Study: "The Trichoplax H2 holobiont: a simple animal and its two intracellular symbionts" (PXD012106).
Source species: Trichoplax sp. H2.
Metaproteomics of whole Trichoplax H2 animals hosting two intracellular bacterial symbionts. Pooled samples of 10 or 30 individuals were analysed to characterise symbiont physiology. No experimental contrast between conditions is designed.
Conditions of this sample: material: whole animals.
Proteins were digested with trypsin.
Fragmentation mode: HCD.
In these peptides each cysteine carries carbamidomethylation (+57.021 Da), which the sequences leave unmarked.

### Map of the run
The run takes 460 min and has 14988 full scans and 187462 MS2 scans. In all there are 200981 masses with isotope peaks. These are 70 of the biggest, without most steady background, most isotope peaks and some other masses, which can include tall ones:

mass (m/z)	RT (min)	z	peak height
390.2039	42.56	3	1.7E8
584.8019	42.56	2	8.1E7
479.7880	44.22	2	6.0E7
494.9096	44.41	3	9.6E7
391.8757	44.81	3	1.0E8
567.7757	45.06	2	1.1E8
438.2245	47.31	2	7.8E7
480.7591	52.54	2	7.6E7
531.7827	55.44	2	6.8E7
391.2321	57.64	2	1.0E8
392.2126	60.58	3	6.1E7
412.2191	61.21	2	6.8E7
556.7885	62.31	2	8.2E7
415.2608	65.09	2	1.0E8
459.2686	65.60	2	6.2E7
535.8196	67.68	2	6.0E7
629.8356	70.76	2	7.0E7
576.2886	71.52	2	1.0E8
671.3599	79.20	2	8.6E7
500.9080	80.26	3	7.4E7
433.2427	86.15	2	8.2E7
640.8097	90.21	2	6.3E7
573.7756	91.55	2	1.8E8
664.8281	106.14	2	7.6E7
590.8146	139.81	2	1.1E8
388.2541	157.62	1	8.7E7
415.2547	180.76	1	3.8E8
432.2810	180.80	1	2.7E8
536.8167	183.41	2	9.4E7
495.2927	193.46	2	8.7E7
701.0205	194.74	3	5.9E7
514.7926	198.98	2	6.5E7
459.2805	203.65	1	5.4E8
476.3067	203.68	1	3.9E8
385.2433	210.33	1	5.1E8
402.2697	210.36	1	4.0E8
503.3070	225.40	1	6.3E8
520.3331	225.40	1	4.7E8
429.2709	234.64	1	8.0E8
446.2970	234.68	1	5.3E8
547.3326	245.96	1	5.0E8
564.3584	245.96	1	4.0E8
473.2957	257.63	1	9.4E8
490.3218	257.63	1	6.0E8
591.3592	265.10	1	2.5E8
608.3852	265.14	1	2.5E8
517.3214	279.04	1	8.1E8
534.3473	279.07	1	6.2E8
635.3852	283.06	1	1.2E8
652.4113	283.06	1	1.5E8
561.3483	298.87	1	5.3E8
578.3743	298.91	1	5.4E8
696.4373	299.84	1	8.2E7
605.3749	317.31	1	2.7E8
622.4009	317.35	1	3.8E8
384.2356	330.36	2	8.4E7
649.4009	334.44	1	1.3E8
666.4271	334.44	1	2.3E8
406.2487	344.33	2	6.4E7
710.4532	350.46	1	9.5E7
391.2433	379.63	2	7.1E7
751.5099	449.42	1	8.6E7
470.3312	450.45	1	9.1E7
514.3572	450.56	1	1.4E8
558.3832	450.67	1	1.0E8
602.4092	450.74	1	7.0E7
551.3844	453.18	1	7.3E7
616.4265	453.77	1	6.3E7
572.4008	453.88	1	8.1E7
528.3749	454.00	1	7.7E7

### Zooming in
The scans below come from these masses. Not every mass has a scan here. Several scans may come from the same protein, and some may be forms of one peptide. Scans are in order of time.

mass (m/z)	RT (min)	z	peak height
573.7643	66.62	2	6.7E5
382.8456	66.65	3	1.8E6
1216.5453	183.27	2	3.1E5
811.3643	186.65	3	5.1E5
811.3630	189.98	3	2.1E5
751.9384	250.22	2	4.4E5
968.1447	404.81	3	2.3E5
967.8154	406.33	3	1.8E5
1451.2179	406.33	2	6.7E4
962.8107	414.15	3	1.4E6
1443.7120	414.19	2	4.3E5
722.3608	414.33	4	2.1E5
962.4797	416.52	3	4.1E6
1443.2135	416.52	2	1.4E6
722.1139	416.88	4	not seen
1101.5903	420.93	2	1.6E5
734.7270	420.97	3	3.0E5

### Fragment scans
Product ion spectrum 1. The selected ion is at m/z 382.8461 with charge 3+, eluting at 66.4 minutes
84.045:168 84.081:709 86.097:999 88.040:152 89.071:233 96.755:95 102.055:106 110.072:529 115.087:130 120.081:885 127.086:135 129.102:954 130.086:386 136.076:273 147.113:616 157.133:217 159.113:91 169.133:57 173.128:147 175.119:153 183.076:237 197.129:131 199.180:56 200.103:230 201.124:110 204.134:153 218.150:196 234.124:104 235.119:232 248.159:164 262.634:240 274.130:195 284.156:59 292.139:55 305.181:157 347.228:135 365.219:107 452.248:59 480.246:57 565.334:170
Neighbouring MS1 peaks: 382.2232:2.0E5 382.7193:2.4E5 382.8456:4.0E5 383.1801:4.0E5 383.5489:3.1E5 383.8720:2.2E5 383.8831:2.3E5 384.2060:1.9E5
Ion assignments:
- y1 +K, 147.113
- y2 +A, 218.150
- y3 +F, 365.219
- y4 +D, 480.246
- b3 +GPH, 292.139
- y1-H2O, 129.102
- y1-NH3, 130.086
- y2-NH3, 201.124
- b3-H2O, 274.130
- a2, 127.086
- imm K-NH3, 84.081
- imm D, 88.040
- imm H, 110.072
- imm F, 120.081
- imm Y, 136.076
Proposed peptides:
  GPHPYDDFAK 99%

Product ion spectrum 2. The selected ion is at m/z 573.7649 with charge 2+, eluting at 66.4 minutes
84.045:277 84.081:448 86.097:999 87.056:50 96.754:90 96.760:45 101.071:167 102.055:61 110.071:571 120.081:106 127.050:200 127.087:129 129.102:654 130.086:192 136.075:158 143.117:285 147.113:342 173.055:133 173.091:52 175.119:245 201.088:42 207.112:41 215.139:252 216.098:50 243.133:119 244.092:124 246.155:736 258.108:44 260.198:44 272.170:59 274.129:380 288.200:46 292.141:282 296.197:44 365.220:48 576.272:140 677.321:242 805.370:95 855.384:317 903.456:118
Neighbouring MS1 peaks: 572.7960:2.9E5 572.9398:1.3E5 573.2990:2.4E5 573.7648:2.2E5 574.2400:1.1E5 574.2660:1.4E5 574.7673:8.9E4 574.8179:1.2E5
The same neutral mass as scan 1, at another charge and at about the same time. Shared peaks include scan 1's b3, y1 and y3.
Ion assignments:
- y1 +K, 147.113
- y3 +FA, 365.220
- y7, 855.384
- b3 +GPH, 292.141
- y1-H2O, 129.102
- y1-NH3, 130.086
- b3-H2O, 274.129
- a2, 127.087
- imm K-NH3, 84.081
- imm H, 110.071
- imm F, 120.081
- imm Y, 136.075
Proposed peptides:
  GPHPYDDFAK 90%

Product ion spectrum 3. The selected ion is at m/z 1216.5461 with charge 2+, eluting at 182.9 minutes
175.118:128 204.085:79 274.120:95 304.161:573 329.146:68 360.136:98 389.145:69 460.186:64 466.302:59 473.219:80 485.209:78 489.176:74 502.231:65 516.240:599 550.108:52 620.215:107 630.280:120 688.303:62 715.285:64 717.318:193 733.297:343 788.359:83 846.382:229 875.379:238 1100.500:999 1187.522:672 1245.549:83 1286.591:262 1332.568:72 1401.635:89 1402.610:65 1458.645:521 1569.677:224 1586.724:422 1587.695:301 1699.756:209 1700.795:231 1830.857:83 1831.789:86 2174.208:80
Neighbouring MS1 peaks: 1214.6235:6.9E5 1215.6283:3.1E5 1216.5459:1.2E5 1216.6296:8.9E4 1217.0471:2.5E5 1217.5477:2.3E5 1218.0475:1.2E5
Ion assignments:
- y1 +R, 175.118
- y2 +E, 304.161
- y4 +PD, 516.240
- y5 +N, 630.280
- y6 +S, 717.318
- y7 +A, 788.359
- y8 +S, 875.379
- y11 +PGA, 1100.500
- y12 +S, 1187.522
- y13 +V, 1286.591
- y14 +D, 1401.635
- y15 +G, 1458.645
- y16 +Q, 1586.724
- y17 +I, 1699.756
- y18 +M, 1830.857
- b2 +LC, 274.120
- b4 +AQ, 473.219
- b6 +EM, 733.297
- b7 +I, 846.382
- b11, 1245.549
- b12 +S, 1332.568
- y16-NH3, 1569.677
- b6-H2O, 715.285
- int AQE, 329.146
- int QEM, 389.145
- int AQEM, 460.186
- int CAQE, 489.176
- int QEMI, 502.231
Proposed peptides:
  LCAQEMIQGDVSPGASASNPDER 99%

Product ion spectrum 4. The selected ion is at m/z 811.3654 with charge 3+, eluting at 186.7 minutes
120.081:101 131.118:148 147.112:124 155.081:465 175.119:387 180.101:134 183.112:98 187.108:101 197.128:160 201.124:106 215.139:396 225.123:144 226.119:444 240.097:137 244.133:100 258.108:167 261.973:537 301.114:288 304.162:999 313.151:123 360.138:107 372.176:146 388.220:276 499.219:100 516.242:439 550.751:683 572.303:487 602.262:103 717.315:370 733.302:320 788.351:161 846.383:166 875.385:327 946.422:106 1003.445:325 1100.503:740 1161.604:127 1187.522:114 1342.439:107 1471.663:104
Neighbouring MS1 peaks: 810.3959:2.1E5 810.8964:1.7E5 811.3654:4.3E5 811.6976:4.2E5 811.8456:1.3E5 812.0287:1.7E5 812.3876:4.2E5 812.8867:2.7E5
The same neutral mass as scan 3, at another charge, but 4 min later. Recurring here: that scan's y1, y2, y4, y6, y7, y8, y11 and y12.
Ion assignments:
- y1 +R, 175.119
- y2 +E, 304.162
- y4 +PD, 516.242
- y6 +SN, 717.315
- y7 +A, 788.351
- y8 +S, 875.385
- y9 +A, 946.422
- y10 +G, 1003.445
- y11 +P, 1100.503
- y11 2+, 550.751
- y12 +S, 1187.522
- b5, 602.262
- b6 +M, 733.302
- b7 +I, 846.383
- y4-NH3, 499.219
- int PG, 155.081
- int VS, 187.108
- int PGA, 226.119
- int QE-H2O, 240.097
- int QE, 258.108
- int QGD, 301.114
- int SPGA, 313.151
Proposed peptides:
  LCAQEMIQGDVSPGASASNPDER 99%

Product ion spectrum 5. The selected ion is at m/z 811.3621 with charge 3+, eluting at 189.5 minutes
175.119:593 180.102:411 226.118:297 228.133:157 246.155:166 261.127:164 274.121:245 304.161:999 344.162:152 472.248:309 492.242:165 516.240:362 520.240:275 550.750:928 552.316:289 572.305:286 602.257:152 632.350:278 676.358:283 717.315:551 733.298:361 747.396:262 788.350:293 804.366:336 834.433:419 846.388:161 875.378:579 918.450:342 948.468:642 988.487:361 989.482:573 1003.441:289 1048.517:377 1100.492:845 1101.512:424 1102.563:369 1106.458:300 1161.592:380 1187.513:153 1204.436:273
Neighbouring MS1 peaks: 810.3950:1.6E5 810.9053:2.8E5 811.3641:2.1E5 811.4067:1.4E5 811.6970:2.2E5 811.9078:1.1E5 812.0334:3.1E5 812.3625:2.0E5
Same precursor as scan 4, but 3 min later. Recurring here: scan 4's y2, y4, y6, y7, y8, y10, y11 and y11 2+.
Ion assignments:
- y1 +R, 175.119
- y2 +E, 304.161
- y4 +PD, 516.240
- y6 +SN, 717.315
- y7 +A, 788.350
- y8 +S, 875.378
- y10 +GA, 1003.441
- y11 +P, 1100.492
- y11 2+, 550.750
- b2 +LC, 274.121
- b5 +AQE, 602.257
- b6 +M, 733.298
- b7 +I, 846.388
- int PGA, 226.118
Proposed peptides:
  LCAQEMIQGDVSPGASASNPDER 99%

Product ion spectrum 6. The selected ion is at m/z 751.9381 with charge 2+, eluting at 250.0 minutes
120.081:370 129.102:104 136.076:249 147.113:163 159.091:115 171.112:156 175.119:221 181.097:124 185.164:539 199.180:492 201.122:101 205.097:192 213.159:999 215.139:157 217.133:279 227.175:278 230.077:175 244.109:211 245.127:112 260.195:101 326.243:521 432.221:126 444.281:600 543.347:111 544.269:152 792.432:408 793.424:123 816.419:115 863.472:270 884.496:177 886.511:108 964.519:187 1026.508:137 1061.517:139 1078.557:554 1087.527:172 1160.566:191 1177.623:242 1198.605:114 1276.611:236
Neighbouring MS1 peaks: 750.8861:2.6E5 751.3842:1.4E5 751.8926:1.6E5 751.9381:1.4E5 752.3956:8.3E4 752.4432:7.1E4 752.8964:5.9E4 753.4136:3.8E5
Ion assignments:
- y1 +R, 175.119
- y7, 792.432
- y8 +A, 863.472
- y9 +T, 964.519
- y10 +N, 1078.557
- y11 +V, 1177.623
- b2 +VL, 213.159
- b3 +L, 326.243
- a2, 185.164
- int LL-CO, 199.180
- int LL, 227.175
- imm F, 120.081
Proposed peptides:
  VLLVNTAGSFNVIR 99%

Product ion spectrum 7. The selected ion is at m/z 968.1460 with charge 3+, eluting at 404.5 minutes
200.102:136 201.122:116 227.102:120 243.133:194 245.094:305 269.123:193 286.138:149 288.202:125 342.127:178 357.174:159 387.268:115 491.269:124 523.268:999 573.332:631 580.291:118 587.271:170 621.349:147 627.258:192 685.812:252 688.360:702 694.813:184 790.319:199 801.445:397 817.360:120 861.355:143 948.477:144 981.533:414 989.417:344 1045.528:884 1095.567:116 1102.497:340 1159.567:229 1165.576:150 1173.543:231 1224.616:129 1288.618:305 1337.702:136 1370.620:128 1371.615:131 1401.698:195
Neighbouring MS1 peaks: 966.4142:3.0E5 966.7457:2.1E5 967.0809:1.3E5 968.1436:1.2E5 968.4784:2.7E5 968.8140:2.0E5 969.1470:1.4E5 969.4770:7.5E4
Ion assignments:
- y2 +IR, 288.202
- y3 +V, 387.268
- y5 +GE, 573.332
- y6 +N[Deamidated], 688.360
- y7 +L, 801.445
- y8 +M[Oxidation], 948.477
- y9 +P, 1045.528
- y9 2+, 523.268
- y10 +N, 1159.567
- y10 2+, 580.291
- y11 +E, 1288.618
- y12 +I, 1401.698
- b3 +LGD, 286.138
- b6 +PDE, 627.258
- b7 +Y, 790.319
- b8 +A, 861.355
- b9 +Q, 989.417
- b10 +L, 1102.497
- b11 +A, 1173.543
- y9-CH4SO, 981.533
- y9-CH4SO 2+, 491.269
- y10-CH4SO, 1095.567
- y11-CH4SO, 1224.616
- y12-CH4SO, 1337.702
- b13-H2O, 1370.620
- int AQ, 200.102
- int SI, 201.122
- int IE, 243.133
- int PM[Oxidation], 245.094
- int PDE, 342.127
- int IEN, 357.174
- b13-H2O M+1, 1371.615
Proposed peptides:
  LGDPDEYAQLAQSIIENPM[Oxidation]LN[Deamidated]GEVIR 99%

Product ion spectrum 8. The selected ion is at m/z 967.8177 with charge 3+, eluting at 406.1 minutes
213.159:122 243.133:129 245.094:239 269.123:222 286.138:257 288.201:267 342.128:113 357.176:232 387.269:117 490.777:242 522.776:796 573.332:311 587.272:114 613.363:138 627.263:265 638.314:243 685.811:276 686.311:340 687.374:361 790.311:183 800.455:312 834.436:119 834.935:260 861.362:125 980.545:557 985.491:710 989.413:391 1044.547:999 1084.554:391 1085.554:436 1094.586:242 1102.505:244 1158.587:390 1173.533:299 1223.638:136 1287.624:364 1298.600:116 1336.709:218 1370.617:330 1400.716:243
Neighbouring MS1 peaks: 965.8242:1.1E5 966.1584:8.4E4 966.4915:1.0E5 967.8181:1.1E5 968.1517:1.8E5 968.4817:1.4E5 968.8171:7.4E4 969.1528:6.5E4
Compared with scan 7, this peptide measures about 0.98 Da lighter. The peaks in common include scan 7's b6, b8, b9, b10, b11, y2, y3 and y5. Moved by the same mass, divided by the ion's charge: that scan's y6 to 687.374, y7 to 800.455, y9 to 1044.547, y9 2+ to 522.776, y10 to 1158.587.
Ion assignments:
- y2 +IR, 288.201
- y3 +V, 387.269
- y5 +GE, 573.332
- y6 +N, 687.374
- y7 +L, 800.455
- y9 +PM[Oxidation], 1044.547
- y9 2+, 522.776
- y10 +N, 1158.587
- y11 +E, 1287.624
- y12 +I, 1400.716
- b3 +LGD, 286.138
- b6 +PDE, 627.263
- b8 +YA, 861.362
- b9 +Q, 989.413
- b10 +L, 1102.505
- b11 +A, 1173.533
- y9-CH4SO, 980.545
- y9-CH4SO 2+, 490.777
- y10-CH4SO, 1094.586
- y11-CH4SO, 1223.638
- y12-CH4SO, 1336.709
- b13-H2O, 1370.617
- int VI, 213.159
- int IE, 243.133
- int PM[Oxidation], 245.094
- int PDE, 342.128
- int IEN, 357.176
Proposed peptides:
  LGDPDEYAQLAQSIIENPM[Oxidation]LNGEVIR 99%

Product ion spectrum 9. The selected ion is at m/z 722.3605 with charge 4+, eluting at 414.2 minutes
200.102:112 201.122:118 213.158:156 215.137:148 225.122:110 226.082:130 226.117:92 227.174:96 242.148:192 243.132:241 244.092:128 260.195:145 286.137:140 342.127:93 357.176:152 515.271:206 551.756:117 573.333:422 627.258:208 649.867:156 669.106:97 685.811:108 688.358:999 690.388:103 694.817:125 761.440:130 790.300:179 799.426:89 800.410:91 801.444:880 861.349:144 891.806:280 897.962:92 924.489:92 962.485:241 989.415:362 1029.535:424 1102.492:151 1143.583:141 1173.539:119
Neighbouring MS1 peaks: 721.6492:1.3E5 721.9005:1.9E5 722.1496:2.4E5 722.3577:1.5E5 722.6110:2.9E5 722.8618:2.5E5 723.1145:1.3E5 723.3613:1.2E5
Against scan 7, this peptide measures about 16.00 Da lighter. The peaks in common include scan 7's b6, b8, b9, b10, b11, y5, y6 and y7. Shifted by that mass, divided by the ion's charge: that scan's y9 to 1029.535, y9 2+ to 515.271, y10 to 1143.583.
Ion assignments:
- y5, 573.333
- y6 +N[Deamidated], 688.358
- y7 +L, 801.444
- y9 +PM, 1029.535
- y9 2+, 515.271
- y10 +N, 1143.583
- b3 +LGD, 286.137
- b6 +PDE, 627.258
- b8 +YA, 861.349
- b9 +Q, 989.415
- b10 +L, 1102.492
- b11 +A, 1173.539
- int AQ, 200.102
- int SI, 201.122
- int VI, 213.158
- int IE-CO, 215.137
- int IE-H2O, 225.122
- int EN-H2O, 226.082
- int II, 227.174
- int QL, 242.148
- int IE, 243.132
- int EN, 244.092
- int PDE, 342.127
- int IEN, 357.176
Proposed peptides:
  LGDPDEYAQLAQSIIENPMLN[Deamidated]GEVIR 90%

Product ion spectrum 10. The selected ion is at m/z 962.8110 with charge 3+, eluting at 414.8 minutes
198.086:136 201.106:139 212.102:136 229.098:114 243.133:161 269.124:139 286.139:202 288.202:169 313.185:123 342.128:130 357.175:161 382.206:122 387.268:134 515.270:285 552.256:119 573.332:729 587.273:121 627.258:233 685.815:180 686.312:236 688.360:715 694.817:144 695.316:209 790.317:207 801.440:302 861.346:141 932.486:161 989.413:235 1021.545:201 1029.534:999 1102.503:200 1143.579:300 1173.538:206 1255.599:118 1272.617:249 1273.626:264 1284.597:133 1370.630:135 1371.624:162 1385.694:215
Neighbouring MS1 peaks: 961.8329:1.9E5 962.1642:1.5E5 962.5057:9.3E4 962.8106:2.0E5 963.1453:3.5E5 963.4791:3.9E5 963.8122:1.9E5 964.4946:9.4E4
The same neutral mass as scan 9, at another charge. Recurring here: scan 9's b10, b11, y5, y6, y7, y9, y9 2+ and y10.
Ion assignments:
- y2 +IR, 288.202
- y3 +V, 387.268
- y5 +GE, 573.332
- y6 +N[Deamidated], 688.360
- y7 +L, 801.440
- y8 +M, 932.486
- y9 +P, 1029.534
- y9 2+, 515.270
- y10 +N, 1143.579
- y11 +E, 1272.617
- y12 +I, 1385.694
- b3 +LGD, 286.139
- b6 +PDE, 627.258
- b7 +Y, 790.317
- b8 +A, 861.346
- b9 +Q, 989.413
- b10 +L, 1102.503
- b11 +A, 1173.538
- y11-NH3, 1255.599
- b13-H2O, 1370.630
- int PM-CO, 201.106
- int NP, 212.102
- int PM, 229.098
- int IE, 243.133
- int AQL, 313.185
- int PDE, 342.128
- int IEN, 357.175
- y11 M+1, 1273.626
- b13-H2O M+1, 1371.624
Proposed peptides:
  LGDPDEYAQLAQSIIENPMLN[Deamidated]GEVIR 99%

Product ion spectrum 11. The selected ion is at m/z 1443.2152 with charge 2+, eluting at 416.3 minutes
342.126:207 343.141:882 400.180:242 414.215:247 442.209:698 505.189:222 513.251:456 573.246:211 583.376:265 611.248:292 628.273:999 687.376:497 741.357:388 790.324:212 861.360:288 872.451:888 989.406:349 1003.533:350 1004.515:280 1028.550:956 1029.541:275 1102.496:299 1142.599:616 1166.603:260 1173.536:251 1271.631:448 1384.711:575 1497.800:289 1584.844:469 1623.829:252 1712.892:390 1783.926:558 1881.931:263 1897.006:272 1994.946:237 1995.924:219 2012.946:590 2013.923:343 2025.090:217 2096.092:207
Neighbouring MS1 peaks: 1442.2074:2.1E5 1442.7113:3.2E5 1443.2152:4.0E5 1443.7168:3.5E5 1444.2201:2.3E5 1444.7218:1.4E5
Against scan 10, this peptide measures about 1.00 Da lighter. The peaks in common include scan 10's b7, b8, b9, b10 and b11. Moved by the same mass: that scan's y6 to 687.376, y9 to 1028.550, y10 to 1142.599, y11 to 1271.631, y12 to 1384.711.
Ion assignments:
- y6, 687.376
- y9 +PML, 1028.550
- y10 +N, 1142.599
- y11 +E, 1271.631
- y12 +I, 1384.711
- y13 +I, 1497.800
- y14 +S, 1584.844
- y15 +Q, 1712.892
- y16 +A, 1783.926
- y17 +L, 1897.006
- y18 +Q, 2025.090
- y19 +A, 2096.092
- b7, 790.324
- b8 +A, 861.360
- b9 +Q, 989.406
- b10 +L, 1102.496
- b11 +A, 1173.536
- y18-NH3 2+, 1004.515
- int PDE, 342.126
- int NPM, 343.141
- int NGEV, 400.180
- int PDEY, 505.189
Proposed peptides:
  LGDPDEYAQLAQSIIENPMLNGEVIR 90%

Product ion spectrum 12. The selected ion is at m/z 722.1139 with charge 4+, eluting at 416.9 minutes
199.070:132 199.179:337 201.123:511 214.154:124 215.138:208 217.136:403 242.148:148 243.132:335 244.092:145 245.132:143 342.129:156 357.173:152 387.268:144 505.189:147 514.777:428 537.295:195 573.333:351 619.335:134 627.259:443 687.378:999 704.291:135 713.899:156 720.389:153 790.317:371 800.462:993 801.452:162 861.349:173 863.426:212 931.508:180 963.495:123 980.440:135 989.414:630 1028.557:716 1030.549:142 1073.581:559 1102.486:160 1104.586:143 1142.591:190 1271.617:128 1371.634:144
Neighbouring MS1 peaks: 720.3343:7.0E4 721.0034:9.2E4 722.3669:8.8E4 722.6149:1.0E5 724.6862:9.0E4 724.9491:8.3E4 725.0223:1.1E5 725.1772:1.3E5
Same neutral mass as scan 11, at another charge. The peaks in common include that scan's b7, b8, b9, b10, y6, y9, y10 and y11.
Ion assignments:
- y3 +VIR, 387.268
- y5 +GE, 573.333
- y6 +N, 687.378
- y7 +L, 800.462
- y8 +M, 931.508
- y9 +P, 1028.557
- y9 2+, 514.777
- y10 +N, 1142.591
- y11 +E, 1271.617
- b6, 627.259
- b7 +Y, 790.317
- b8 +A, 861.349
- b9 +Q, 989.414
- b10 +L, 1102.486
- int SI, 201.123
- int QL-CO, 214.154
- int IE-CO, 215.138
- int ML-CO, 217.136
- int QL, 242.148
- int IE, 243.132
- int EN, 244.092
- int ML, 245.132
- int PDE, 342.129
- int IEN, 357.173
- int PDEY, 505.189
Proposed peptides:
  LGDPDEYAQLAQSIIENPMLNGEVIR 99%

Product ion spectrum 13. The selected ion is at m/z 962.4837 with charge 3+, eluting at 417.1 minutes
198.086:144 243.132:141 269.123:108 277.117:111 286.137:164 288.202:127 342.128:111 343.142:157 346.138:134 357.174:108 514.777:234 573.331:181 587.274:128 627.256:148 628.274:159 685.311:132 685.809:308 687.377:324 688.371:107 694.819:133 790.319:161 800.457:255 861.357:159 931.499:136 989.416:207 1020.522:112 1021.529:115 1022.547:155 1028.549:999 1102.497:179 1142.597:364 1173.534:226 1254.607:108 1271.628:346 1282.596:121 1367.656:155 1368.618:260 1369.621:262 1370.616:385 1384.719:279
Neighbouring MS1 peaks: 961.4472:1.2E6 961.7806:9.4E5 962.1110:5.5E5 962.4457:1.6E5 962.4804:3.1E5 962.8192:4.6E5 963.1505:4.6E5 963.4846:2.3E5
The same neutral mass as scan 12, in a different charge state and at about the same time. The peaks in common include that scan's y5, y6, y7, y8, y9, y9 2+, y10 and y11.
Ion assignments:
- y2 +IR, 288.202
- y5 +GEV, 573.331
- y6 +N, 687.377
- y7 +L, 800.457
- y8 +M, 931.499
- y9 +P, 1028.549
- y9 2+, 514.777
- y10 +N, 1142.597
- y11 +E, 1271.628
- y12 +I, 1384.719
- b3 +LGD, 286.137
- b6 +PDE, 627.256
- b7 +Y, 790.319
- b8 +A, 861.357
- b9 +Q, 989.416
- b10 +L, 1102.497
- b11 +A, 1173.534
- y11-NH3, 1254.607
- b13-H2O, 1370.616
- int IE, 243.132
- int PDE, 342.128
- int NPM, 343.142
- int IEN, 357.174
Proposed peptides:
  LGDPDEYAQLAQSIIENPMLNGEVIR 99%

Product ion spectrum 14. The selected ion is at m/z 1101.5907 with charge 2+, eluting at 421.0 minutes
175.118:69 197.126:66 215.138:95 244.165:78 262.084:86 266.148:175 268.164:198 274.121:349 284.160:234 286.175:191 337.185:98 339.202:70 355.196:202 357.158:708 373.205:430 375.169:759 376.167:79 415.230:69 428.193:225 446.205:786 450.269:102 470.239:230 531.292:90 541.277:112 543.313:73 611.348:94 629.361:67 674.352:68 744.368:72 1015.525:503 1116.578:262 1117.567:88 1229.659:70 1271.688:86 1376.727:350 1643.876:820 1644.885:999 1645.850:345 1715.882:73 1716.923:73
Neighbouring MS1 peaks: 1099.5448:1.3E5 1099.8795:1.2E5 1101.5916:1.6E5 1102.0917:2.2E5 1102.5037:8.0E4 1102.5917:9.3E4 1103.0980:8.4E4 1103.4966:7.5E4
Ion assignments:
- y3 +PEK, 373.205
- y5 +GL, 543.313
- y6 +M, 674.352
- y9 +PML, 1015.525
- y10 +T, 1116.578
- y11 +L, 1229.659
- y12 +F, 1376.727
- y15 +PGL, 1643.876
- b2 +IC, 274.121
- b3 +T, 375.169
- y3-H2O, 355.196
- b3-H2O, 357.158
- b4-H2O, 470.239
- b5-H2O, 541.277
- int TI-H2O, 197.126
- int TI, 215.138
- int CT, 262.084
- int PGL, 268.164
- int TIA, 286.175
- int IAPG, 339.202
- int PGLF, 415.230
- int CTIA, 446.205
- int PGLFLT, 629.361
- y15 M+1, 1644.885
Proposed peptides:
  ICTIAPGLFLTPMLMGLPEK 98%

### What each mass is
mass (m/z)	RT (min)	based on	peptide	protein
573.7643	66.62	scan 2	GPHPYDDFAK	3-hydroxyacyl-CoA dehydrogenase type-2 (B3RSU4)
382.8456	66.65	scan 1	GPHPYDDFAK	3-hydroxyacyl-CoA dehydrogenase type-2 (B3RSU4)
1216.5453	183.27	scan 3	LCAQEMIQGDVSPGASASNPDER	3-hydroxyacyl-CoA dehydrogenase type-2 (B3RSU4)
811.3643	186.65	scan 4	LCAQEMIQGDVSPGASASNPDER	3-hydroxyacyl-CoA dehydrogenase type-2 (B3RSU4)
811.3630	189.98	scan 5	LCAQEMIQGDVSPGASASNPDER	3-hydroxyacyl-CoA dehydrogenase type-2 (B3RSU4)
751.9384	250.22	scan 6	VLLVNTAGSFNVIR	3-hydroxyacyl-CoA dehydrogenase type-2 (B3RSU4)
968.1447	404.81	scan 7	LGDPDEYAQLAQSIIENPM[Oxidation]LN[Deamidated]GEVIR	3-hydroxyacyl-CoA dehydrogenase type-2 (B3RSU4)
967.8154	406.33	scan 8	LGDPDEYAQLAQSIIENPM[Oxidation]LNGEVIR	3-hydroxyacyl-CoA dehydrogenase type-2 (B3RSU4)
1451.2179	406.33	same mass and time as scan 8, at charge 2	LGDPDEYAQLAQSIIENPM[Oxidation]LNGEVIR	3-hydroxyacyl-CoA dehydrogenase type-2 (B3RSU4)
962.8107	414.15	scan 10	LGDPDEYAQLAQSIIENPMLN[Deamidated]GEVIR	3-hydroxyacyl-CoA dehydrogenase type-2 (B3RSU4)
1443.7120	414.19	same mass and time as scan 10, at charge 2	LGDPDEYAQLAQSIIENPMLN[Deamidated]GEVIR	3-hydroxyacyl-CoA dehydrogenase type-2 (B3RSU4)
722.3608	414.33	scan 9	LGDPDEYAQLAQSIIENPMLN[Deamidated]GEVIR	3-hydroxyacyl-CoA dehydrogenase type-2 (B3RSU4)
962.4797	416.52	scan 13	LGDPDEYAQLAQSIIENPMLNGEVIR	3-hydroxyacyl-CoA dehydrogenase type-2 (B3RSU4)
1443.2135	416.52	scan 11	LGDPDEYAQLAQSIIENPMLNGEVIR	3-hydroxyacyl-CoA dehydrogenase type-2 (B3RSU4)
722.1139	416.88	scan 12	LGDPDEYAQLAQSIIENPMLNGEVIR	3-hydroxyacyl-CoA dehydrogenase type-2 (B3RSU4)
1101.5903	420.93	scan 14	ICTIAPGLFLTPMLMGLPEK	3-hydroxyacyl-CoA dehydrogenase type-2 (B3RSU4)
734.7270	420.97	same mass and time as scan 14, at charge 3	ICTIAPGLFLTPMLMGLPEK	3-hydroxyacyl-CoA dehydrogenase type-2 (B3RSU4)

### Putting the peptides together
- Scans 1, 2, 3, 4, 5, 6, 7, 8, 9, 10, 11, 12, 13 and 14: 5 peptides of 3-hydroxyacyl-CoA dehydrogenase type-2 (TRIADDRAFT_22420, B3RSU4, Trichoplax adhaerens). These scans cover residues 101-147, 193-212 and 227-252 of its 261 residues.